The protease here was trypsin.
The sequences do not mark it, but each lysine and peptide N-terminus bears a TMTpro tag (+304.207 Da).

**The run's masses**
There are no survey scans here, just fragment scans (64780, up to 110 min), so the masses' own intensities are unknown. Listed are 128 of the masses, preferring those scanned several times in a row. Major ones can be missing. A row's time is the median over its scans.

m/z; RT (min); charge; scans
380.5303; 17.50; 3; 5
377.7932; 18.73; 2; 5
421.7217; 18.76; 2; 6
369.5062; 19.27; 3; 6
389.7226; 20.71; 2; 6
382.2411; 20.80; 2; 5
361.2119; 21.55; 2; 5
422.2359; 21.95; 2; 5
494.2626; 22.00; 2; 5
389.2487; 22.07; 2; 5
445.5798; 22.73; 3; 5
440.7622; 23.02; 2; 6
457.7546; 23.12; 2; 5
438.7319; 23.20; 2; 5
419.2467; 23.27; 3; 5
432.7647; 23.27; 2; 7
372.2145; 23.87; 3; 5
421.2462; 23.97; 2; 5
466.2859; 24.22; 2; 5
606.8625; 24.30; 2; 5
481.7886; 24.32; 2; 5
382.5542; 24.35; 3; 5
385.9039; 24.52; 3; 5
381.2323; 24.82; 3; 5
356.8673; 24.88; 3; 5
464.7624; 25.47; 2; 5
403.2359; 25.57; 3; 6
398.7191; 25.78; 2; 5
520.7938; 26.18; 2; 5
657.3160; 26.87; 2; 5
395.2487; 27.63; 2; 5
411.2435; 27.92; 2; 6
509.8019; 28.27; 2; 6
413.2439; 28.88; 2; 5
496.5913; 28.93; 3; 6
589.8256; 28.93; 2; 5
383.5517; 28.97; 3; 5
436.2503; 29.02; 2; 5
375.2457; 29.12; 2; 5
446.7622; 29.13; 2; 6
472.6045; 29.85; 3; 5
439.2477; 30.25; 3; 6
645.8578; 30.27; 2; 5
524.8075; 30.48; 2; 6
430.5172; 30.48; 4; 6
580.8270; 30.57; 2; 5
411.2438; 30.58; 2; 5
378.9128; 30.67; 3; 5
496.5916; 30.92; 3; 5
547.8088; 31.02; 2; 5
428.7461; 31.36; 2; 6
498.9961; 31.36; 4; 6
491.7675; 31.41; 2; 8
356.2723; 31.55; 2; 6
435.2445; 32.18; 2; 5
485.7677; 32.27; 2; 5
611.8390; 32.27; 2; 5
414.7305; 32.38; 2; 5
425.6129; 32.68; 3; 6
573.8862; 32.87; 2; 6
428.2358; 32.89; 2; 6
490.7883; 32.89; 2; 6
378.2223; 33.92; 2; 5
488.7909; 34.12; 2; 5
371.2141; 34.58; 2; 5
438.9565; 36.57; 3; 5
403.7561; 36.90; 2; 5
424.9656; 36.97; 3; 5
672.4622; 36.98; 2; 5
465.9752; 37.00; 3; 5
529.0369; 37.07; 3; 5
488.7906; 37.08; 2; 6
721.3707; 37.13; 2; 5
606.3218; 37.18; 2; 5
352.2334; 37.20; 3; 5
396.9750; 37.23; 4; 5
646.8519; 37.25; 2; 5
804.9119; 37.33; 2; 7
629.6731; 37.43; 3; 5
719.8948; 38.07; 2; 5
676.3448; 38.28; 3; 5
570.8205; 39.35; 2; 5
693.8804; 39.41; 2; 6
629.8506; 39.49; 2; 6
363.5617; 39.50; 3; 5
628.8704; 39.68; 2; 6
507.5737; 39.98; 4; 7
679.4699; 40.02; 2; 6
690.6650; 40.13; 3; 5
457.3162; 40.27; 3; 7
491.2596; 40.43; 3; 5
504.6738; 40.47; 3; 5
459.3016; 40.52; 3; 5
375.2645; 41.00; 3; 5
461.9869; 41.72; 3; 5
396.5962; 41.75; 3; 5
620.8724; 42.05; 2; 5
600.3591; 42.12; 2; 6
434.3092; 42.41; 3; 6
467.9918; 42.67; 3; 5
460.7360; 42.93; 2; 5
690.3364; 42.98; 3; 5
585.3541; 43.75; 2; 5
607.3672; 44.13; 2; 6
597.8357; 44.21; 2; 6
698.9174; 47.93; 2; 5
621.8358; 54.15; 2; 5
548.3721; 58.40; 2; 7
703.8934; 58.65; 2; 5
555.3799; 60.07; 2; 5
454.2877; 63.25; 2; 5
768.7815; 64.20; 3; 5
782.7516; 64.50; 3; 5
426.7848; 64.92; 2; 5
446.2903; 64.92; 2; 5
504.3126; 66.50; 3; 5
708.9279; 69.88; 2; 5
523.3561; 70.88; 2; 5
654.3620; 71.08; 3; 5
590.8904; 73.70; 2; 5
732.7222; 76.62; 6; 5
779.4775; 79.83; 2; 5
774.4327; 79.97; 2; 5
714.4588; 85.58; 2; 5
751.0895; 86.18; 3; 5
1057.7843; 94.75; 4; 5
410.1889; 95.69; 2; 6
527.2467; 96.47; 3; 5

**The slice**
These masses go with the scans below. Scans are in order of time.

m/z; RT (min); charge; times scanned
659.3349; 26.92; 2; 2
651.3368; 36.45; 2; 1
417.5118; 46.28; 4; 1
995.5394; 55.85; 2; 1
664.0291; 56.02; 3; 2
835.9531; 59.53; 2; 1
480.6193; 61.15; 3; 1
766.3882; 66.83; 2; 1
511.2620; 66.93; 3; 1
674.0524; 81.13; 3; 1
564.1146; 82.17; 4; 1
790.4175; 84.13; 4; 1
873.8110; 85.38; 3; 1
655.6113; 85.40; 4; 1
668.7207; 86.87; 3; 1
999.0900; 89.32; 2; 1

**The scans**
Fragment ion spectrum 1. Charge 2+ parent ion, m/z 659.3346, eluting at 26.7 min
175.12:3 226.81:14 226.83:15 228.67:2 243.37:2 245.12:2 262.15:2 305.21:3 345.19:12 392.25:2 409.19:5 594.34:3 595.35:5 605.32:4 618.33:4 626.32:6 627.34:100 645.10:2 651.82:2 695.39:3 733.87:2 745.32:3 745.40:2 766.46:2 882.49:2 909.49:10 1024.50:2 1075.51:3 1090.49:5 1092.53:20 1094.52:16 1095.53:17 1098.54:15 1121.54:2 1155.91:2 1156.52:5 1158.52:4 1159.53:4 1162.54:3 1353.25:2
What it could be:
1. STTTVDM[Oxidation]SR	probable, 90%
Ion assignments: y1+ (175.12), y2-NH3+ (245.12), y2+ (262.15), cleaved tag (305.21), y3-CH4SO+ (345.19), b1+ (392.25), y3+ (409.19), b3+ (594.34), prec-CH4SO++ (627.34), b4+ (695.39), b6+ (909.49)

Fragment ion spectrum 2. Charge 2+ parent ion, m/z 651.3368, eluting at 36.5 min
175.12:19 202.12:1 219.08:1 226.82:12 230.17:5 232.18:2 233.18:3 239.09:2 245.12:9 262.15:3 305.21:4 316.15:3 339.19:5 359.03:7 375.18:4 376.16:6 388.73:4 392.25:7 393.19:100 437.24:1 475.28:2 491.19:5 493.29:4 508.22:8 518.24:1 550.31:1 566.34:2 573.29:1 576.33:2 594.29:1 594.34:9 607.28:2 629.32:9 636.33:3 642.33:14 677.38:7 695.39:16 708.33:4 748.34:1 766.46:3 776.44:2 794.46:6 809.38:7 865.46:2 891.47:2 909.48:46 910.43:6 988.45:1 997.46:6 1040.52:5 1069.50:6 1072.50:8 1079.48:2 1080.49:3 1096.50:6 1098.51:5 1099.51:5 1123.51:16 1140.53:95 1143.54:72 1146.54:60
Against scan 1, this peptide measures about 16.00 Da lighter. Shared peaks include that scan's b1+, b3+, b4+, b6+, y1+ and y2+. Shifted by that mass: scan 1's y3+ to 393.19.
What it could be:
1. STTTVDMSR	secure, 99%
Ion assignments: y1+ (175.12), MS internal (219.08), y2-NH3+ (245.12), y2+ (262.15), cleaved tag (305.21), TVD internal (316.15), y3-H2O+ (375.18), y3-NH3+ (376.16), b1+ (392.25), y3+ (393.19), b2-H2O+ (475.28), y4-NH3+ (491.19), b2+ (493.29), y4+ (508.22), a3+ (566.34), b3-H2O+ (576.33), b3+ (594.34), y5+ (607.28), prec-H2O++ (642.33), b4-H2O+ (677.38), b4+ (695.39), y6+ (708.33), a5+ (766.46), b5-H2O+ (776.44), b5+ (794.46), y7+ (809.38), b6-H2O+ (891.47), b6+ (909.48), y8+ (910.43), b7+ (1040.52)

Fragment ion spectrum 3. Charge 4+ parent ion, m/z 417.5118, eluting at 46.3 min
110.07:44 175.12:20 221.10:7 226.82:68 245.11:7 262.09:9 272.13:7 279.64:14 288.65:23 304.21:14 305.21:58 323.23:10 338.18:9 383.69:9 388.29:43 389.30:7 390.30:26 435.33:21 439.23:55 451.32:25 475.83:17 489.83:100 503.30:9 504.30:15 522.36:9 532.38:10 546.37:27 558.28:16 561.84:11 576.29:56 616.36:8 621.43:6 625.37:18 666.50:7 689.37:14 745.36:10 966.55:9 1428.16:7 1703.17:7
What it could be:
1. IQKLHTYR	secure, 98%
Ion assignments: Imm-H (110.07), y1+ (175.12), y4-H2O++ (279.64), y4++ (288.65), cleaved tag (305.21), y2+ (338.18), a1+ (390.30), y3+ (439.23), b3++ (489.83), b4++ (546.37), y4-H2O+ (558.28), y4+ (576.29), y7-H2O++ (616.36), y7++ (625.37), y5+ (689.37)

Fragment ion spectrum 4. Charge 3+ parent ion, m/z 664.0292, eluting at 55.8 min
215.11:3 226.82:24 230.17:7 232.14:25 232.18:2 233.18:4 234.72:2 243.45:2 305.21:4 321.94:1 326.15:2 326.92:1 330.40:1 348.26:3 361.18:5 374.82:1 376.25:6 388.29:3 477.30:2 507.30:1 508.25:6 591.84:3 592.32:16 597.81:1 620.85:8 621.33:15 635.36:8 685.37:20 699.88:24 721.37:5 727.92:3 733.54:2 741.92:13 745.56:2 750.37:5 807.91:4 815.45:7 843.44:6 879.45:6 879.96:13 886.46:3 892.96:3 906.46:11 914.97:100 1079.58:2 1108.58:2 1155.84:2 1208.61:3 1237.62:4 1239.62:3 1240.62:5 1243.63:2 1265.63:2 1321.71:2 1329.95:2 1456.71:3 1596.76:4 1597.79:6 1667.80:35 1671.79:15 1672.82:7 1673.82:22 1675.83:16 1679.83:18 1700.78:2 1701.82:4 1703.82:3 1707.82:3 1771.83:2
What it could be:
1. ATDESKELFEGR	secure, 99%
Ion assignments: y2-NH3+ (215.11), y2+ (232.14), cleaved tag (305.21), a1+ (348.26), y3+ (361.18), b1+ (376.25), b2+ (477.30), y4+ (508.25), y7++ (591.84), b3+ (592.32), b6++ (620.85), y5+ (621.33), y8++ (635.36), b7++ (685.37), y9++ (699.88), b4+ (721.37), b8++ (741.92), y6+ (750.37), y11++ (807.91), b9++ (815.45), b10++ (879.96), y11-NH3+ (1597.79)

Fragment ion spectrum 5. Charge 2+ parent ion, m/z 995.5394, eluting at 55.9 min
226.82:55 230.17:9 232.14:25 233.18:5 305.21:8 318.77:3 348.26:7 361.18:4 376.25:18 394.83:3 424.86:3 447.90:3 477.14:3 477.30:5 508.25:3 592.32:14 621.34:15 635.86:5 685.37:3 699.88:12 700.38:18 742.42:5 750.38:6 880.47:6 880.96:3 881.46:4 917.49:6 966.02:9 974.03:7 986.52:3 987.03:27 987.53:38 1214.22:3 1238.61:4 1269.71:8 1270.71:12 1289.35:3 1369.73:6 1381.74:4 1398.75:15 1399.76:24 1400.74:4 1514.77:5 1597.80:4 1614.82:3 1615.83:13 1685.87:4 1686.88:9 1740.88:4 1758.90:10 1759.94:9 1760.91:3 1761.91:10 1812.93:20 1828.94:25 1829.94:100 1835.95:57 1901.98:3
Same neutral mass as scan 4, in a different charge state and at about the same time. The peaks in common include that scan's b3+, b7++, y2+, y3+, y4+, y5+, y6+ and y9++.
What it could be:
1. ATDESKELFEGR	secure, 99%
Ion assignments: y2+ (232.14), cleaved tag (305.21), a1+ (348.26), y3+ (361.18), b1+ (376.25), b2+ (477.30), y4+ (508.25), b3+ (592.32), y5+ (621.34), b7++ (685.37), y9++ (699.88), y9++ isotope (700.38), y6+ (750.38), prec-H2O++ (986.52), prec-NH3++ (987.03), prec-NH3++ isotope (987.53), y8+ (1269.71), y8+ isotope (1270.71), b7+ (1369.73), y9-NH3+ (1381.74), y9+ (1398.75), y9+ isotope (1399.76), y11-NH3+ (1597.80), y11+ (1614.82)

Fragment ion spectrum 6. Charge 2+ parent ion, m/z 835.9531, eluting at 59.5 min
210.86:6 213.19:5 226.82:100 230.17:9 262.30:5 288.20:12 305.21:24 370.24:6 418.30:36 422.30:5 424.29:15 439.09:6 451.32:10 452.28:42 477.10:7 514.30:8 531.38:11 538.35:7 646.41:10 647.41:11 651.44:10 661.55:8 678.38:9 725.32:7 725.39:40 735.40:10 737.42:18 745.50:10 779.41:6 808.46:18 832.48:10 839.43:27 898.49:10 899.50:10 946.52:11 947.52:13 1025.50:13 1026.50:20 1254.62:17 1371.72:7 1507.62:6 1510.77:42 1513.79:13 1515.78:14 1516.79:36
What it could be:
1. IIDAN[Deamidated]NPNPELR	secure, 98%
Ion assignments: y2+ (288.20), cleaved tag (305.21), b1+ (418.30), y4+ (514.30), b2+ (531.38), b3+ (646.41), y6+ (725.39), b5+ (832.48), y7+ (839.43), b6+ (946.52), b6+ isotope (947.52), y9+ (1025.50)

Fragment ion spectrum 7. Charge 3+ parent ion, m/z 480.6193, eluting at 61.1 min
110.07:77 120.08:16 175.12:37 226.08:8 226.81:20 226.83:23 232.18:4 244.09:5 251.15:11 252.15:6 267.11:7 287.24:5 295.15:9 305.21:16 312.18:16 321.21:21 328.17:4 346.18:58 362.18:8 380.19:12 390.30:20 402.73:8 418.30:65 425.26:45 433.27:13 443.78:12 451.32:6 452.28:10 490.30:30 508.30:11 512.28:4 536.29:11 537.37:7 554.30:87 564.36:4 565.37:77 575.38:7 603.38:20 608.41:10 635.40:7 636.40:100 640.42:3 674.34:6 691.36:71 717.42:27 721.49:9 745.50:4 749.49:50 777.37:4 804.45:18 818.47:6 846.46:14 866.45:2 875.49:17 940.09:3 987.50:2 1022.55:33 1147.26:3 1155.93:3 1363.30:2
What it could be:
1. IFALHELHR	secure, 99%
Ion assignments: Imm-H (110.07), Imm-F (120.08), y1+ (175.12), LH internal (251.15), HE internal (267.11), y2-NH3+ (295.15), cleaved tag (305.21), y2+ (312.18), y5++ (346.18), LHE-H2O internal (362.18), LHE internal (380.19), a1+ (390.30), y6++ (402.73), b1+ (418.30), y3+ (425.26), b5++ (443.78), b6++ (508.30), y4-H2O+ (536.29), a2+ (537.37), y4+ (554.30), b2+ (565.37), a3+ (608.41), b3+ (636.40), y5-NH3+ (674.34), y5+ (691.36), a4+ (721.49), b4+ (749.49), y6+ (804.45), y7+ (875.49), y8+ (1022.55)

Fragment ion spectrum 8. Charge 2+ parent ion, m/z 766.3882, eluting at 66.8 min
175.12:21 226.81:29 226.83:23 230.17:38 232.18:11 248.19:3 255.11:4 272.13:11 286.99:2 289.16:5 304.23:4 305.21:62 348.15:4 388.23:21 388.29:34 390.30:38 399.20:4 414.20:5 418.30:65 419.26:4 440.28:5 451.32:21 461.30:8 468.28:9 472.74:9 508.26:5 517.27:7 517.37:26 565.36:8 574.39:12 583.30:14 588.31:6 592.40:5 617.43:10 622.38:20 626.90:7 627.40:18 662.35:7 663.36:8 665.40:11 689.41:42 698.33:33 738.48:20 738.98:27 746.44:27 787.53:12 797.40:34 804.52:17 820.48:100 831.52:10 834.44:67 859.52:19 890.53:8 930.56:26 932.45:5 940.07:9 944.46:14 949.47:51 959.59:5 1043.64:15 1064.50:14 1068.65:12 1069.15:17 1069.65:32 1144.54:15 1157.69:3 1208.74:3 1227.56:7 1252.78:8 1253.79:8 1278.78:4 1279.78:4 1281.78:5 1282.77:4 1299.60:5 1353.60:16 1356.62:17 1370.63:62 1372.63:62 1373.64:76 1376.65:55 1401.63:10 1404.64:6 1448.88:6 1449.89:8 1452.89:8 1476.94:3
What it could be:
1. YDDVFAEVNR	secure, 99%
Ion assignments: y1+ (175.12), y2-NH3+ (272.13), y2+ (289.16), cleaved tag (305.21), FAE internal (348.15), y3+ (388.23), AEVN internal (414.20), a1+ (440.28), b1+ (468.28), y4+ (517.27), b2+ (583.30), y5+ (588.31), b3+ (698.33), b4+ (797.40), y7+ (834.44), y8-NH3+ (932.45), b5+ (944.46), y8+ (949.47), y9+ (1064.50), b7+ (1144.54)
Probable second peptide in the scan: IVGDGIAIKPTGNK [z=3] - y1+ (451.32), b2+ (517.37), y2+ (565.36), b3+ (574.39), y3+ (622.38), b4+ (689.41), b5+ (746.44), y5+ (820.48), b6+ (859.52), b7+ (930.56), b8+ (1043.64), y6+ (1252.78)

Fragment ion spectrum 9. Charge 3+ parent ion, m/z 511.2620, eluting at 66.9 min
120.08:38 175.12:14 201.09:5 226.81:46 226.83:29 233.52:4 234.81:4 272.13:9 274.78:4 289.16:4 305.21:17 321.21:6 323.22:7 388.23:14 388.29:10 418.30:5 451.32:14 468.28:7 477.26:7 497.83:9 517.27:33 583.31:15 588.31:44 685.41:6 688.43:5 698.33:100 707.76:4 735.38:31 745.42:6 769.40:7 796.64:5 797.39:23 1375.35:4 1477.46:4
The same neutral mass as scan 8, in a different charge state and at about the same time. The peaks in common include scan 8's b2+, b3+, b4+, y1+, y2+, y3+, y4+ and y5+.
What it could be:
1. YDDVFAEVNR	secure, 99%
Ion assignments: Imm-F (120.08), y1+ (175.12), AE internal (201.09), y2-NH3+ (272.13), y2+ (289.16), cleaved tag (305.21), y3+ (388.23), b1+ (468.28), y4+ (517.27), b2+ (583.31), y5+ (588.31), b3+ (698.33), y6+ (735.38), a4+ (769.40), b4+ (797.39)

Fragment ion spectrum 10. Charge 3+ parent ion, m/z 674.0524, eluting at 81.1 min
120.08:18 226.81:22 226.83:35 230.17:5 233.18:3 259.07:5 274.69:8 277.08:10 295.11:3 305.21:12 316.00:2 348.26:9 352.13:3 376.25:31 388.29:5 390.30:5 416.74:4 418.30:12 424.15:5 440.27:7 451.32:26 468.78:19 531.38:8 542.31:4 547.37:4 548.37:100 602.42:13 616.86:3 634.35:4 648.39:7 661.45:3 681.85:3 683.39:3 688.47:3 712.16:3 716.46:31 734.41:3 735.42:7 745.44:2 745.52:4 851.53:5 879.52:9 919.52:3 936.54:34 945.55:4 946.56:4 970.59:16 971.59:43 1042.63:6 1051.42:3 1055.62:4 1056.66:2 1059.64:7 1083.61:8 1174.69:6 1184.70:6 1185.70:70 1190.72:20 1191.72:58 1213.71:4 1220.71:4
What it could be:
1. IIANYGFM[Oxidation]EIPK	secure, 99%
Ion assignments: Imm-F (120.08), y2++ (274.69), cleaved tag (305.21), GFM[Oxidation] internal (352.13), a1+ (390.30), b1+ (418.30), FM[Oxidation]E internal (424.15), y1+ (451.32), b2+ (531.38), y2+ (548.37), b3+ (602.42), y3+ (661.45), b4+ (716.46), a5+ (851.53), b5+ (879.52), b6-NH3+ (919.52), b6+ (936.54), a7+ (1055.62), b7+ (1083.61)

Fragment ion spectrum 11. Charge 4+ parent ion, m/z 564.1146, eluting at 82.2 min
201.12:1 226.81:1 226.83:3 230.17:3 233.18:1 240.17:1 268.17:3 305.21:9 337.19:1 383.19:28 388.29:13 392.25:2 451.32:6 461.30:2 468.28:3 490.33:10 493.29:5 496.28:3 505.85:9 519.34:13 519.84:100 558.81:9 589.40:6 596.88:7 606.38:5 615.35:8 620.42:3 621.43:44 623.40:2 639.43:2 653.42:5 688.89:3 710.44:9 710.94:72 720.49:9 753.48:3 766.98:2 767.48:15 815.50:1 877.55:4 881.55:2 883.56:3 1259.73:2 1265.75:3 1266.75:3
What it could be:
1. STLKPGLDLVGKI	secure, 99%
Ion assignments: PGL internal (268.17), cleaved tag (305.21), PGLD internal (383.19), b1+ (392.25), GK internal (490.33), b2+ (493.29), PGLDL internal (496.28), b4++ (519.84), VGK internal (589.40), b6++ (596.88), b3+ (606.38), y3+ (621.43), b7++ (653.42), b8++ (710.94), y4+ (720.49), b9++ (767.48)

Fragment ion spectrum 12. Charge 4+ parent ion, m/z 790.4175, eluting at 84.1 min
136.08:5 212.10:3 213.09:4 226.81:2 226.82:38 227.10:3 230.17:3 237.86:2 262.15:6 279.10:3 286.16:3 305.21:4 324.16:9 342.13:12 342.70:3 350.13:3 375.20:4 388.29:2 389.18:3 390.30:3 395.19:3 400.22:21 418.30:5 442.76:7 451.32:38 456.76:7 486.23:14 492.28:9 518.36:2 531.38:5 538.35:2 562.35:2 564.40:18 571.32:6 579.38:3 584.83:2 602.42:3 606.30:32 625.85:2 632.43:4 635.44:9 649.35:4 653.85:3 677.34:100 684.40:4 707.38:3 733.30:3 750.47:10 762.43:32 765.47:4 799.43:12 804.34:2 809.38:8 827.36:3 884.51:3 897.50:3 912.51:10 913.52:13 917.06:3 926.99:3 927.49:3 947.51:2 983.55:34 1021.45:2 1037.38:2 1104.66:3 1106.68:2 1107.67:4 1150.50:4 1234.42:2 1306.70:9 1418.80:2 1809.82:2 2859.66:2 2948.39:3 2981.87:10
What it could be:
1. HELDIAPPEPPYQPDEIYDALK	secure, 99%
Ion assignments: Imm-Y (136.08), b2++ (286.16), cleaved tag (305.21), PPE internal (324.16), PDE internal (342.13), b3++ (342.70), YDA internal (350.13), PYQ internal (389.18), APPE internal (395.19), b4++ (400.22), y1+ (451.32), b5++ (456.76), PPYQ internal (486.23), b6++ (492.28), y2+ (564.40), b2+ (571.32), y3+ (635.44), b9++ (653.85), b3+ (684.40), PDEIYD internal (733.30), y4+ (750.47), b4+ (799.43), a5+ (884.51), b5+ (912.51), y5+ (913.52), y13++ (926.99), y13++ isotope (927.49), b6+ (983.55), b9+ (1306.70)

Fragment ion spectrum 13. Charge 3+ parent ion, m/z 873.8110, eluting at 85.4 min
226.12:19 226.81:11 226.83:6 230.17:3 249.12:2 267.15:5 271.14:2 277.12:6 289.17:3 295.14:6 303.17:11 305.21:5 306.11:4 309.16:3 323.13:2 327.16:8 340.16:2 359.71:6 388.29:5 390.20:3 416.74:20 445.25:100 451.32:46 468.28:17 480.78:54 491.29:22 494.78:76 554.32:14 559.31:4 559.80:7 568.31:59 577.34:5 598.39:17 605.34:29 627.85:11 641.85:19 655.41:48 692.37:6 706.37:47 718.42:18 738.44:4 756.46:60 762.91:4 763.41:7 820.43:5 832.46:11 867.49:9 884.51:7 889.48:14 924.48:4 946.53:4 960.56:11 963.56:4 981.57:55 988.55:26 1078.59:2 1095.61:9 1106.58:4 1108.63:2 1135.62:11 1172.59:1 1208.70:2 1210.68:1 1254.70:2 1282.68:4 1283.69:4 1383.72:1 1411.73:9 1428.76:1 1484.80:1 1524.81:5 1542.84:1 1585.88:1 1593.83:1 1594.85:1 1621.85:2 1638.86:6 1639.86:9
What it could be:
1. YHLNGVFFELNPQTGFK	secure, 99%
Ion assignments: PQ internal (226.12), FE-CO internal (249.12), FF-CO internal (267.15), NGV internal (271.14), FE internal (277.12), FF internal (295.14), b2++ (303.17), cleaved tag (305.21), PQT-H2O internal (309.16), PQT internal (327.16), NPQ internal (340.16), b3++ (359.71), FEL internal (390.20), b4++ (416.74), b5++ (445.25), y1+ (451.32), b1+ (468.28), y6++ (491.29), b6++ (494.78), b7-H2O++ (559.31), b7-NH3++ (559.80), b7++ (568.31), a2+ (577.34), y2+ (598.39), b2+ (605.34), b8++ (641.85), y3+ (655.41), b9++ (706.37), b3+ (718.42), y4-H2O+ (738.44), y4+ (756.46), b10++ (762.91), b10++ isotope (763.41), b4+ (832.46), y5-NH3+ (867.49), y5+ (884.51), b5+ (889.48), a6+ (960.56), y6-H2O+ (963.56), y6+ (981.57), b6+ (988.55), y7-NH3+ (1078.59), y7+ (1095.61), b7+ (1135.62), y8+ (1208.70), a8+ (1254.70), b8+ (1282.68), b8+ isotope (1283.69), b9+ (1411.73), y10+ (1484.80), b10+ (1524.81), b11+ (1638.86), b11+ isotope (1639.86)

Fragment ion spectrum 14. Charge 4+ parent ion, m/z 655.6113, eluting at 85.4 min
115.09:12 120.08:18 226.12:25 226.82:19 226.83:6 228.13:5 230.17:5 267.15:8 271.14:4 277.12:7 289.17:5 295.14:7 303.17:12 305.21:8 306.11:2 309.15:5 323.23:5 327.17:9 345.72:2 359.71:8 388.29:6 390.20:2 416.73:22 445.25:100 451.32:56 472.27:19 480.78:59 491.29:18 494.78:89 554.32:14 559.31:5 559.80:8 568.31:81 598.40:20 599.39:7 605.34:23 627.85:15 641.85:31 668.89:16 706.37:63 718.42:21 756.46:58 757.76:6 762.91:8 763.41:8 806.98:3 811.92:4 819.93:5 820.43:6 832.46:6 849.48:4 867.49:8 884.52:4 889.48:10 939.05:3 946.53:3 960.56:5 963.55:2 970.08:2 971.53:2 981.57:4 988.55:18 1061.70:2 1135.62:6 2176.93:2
Same neutral mass as scan 13, in a different charge state and at about the same time. The peaks in common include that scan's b8++, b9++, b10++, y1+, y4+, y5+, y6+ and y6++.
What it could be:
1. YHLNGVFFELNPQTGFK	secure, 99%
Ion assignments: Imm-F (120.08), PQ internal (226.12), LN internal (228.13), FF-CO internal (267.15), NGV internal (271.14), FE internal (277.12), FF internal (295.14), b2++ (303.17), cleaved tag (305.21), PQT-H2O internal (309.15), PQT internal (327.17), b3++ (359.71), FEL internal (390.20), b4++ (416.73), b5++ (445.25), y1+ (451.32), y6++ (491.29), b6++ (494.78), b7-H2O++ (559.31), b7-NH3++ (559.80), b7++ (568.31), b2+ (605.34), b8++ (641.85), b9++ (706.37), b3+ (718.42), y4+ (756.46), b10++ (762.91), b10++ isotope (763.41), b11++ (819.93), b11++ isotope (820.43), b4+ (832.46), y5-NH3+ (867.49), y5+ (884.52), b5+ (889.48), a6+ (960.56), y6-H2O+ (963.55), b6-NH3+ (971.53), y6+ (981.57), b6+ (988.55), b7+ (1135.62)

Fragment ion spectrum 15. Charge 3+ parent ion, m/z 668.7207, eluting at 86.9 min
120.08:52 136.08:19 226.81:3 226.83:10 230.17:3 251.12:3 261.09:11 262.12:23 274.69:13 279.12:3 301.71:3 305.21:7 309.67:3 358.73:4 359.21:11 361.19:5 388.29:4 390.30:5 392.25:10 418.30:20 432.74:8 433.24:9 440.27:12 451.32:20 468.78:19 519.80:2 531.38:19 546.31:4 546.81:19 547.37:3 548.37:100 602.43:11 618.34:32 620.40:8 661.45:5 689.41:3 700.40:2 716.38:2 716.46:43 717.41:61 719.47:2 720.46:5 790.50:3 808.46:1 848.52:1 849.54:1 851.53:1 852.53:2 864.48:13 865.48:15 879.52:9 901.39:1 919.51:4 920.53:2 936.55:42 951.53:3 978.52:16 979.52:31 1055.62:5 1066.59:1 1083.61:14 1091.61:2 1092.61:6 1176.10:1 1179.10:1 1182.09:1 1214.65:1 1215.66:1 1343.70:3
Against scan 10, the neutral mass is about 16.00 Da lighter. Recurring here: scan 10's b4+, b5+, b6+, b7+, y1+, y2+, y2++ and y3+.
What it could be:
1. IIANYGFMEIPK	secure, 99%
Ion assignments: Imm-F (120.08), Imm-Y (136.08), FM-CO internal (251.12), ME internal (261.09), y2++ (274.69), FM internal (279.12), cleaved tag (305.21), a1+ (390.30), b1+ (418.30), y1+ (451.32), b2+ (531.38), y2+ (548.37), y3+ (661.45), b4+ (716.46), y4+ (790.50), a5+ (851.53), b5+ (879.52), b6-NH3+ (919.51), b6+ (936.55), a7+ (1055.62), b7-NH3+ (1066.59), b7+ (1083.61), b8+ (1214.65), b8+ isotope (1215.66), b9+ (1343.70)

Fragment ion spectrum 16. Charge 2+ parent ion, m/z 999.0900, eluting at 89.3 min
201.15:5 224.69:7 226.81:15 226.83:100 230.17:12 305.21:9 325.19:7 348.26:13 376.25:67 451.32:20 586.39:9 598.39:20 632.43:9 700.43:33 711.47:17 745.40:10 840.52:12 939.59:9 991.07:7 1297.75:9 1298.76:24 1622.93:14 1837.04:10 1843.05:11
What it could be:
1. APLNPNFVELFK	secure, 99%
Ion assignments: cleaved tag (305.21), PLN internal (325.19), a1+ (348.26), b1+ (376.25), y1+ (451.32), b3+ (586.39), y2+ (598.39), b4+ (700.43), y3+ (711.47), y4+ (840.52), y5+ (939.59), y8+ (1297.75)

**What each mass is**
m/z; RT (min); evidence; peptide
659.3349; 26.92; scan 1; STTTVDM[Oxidation]SR
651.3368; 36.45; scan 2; STTTVDMSR
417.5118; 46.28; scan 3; IQKLHTYR
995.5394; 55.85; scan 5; ATDESKELFEGR
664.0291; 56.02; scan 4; ATDESKELFEGR
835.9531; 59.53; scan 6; IIDAN[Deamidated]NPNPELR
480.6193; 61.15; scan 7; IFALHELHR
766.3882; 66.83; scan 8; YDDVFAEVNR
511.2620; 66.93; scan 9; YDDVFAEVNR
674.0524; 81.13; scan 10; IIANYGFM[Oxidation]EIPK
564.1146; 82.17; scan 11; STLKPGLDLVGKI
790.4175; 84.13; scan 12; HELDIAPPEPPYQPDEIYDALK
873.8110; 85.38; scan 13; YHLNGVFFELNPQTGFK
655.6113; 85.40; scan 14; YHLNGVFFELNPQTGFK
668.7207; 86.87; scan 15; IIANYGFMEIPK
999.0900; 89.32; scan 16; APLNPNFVELFK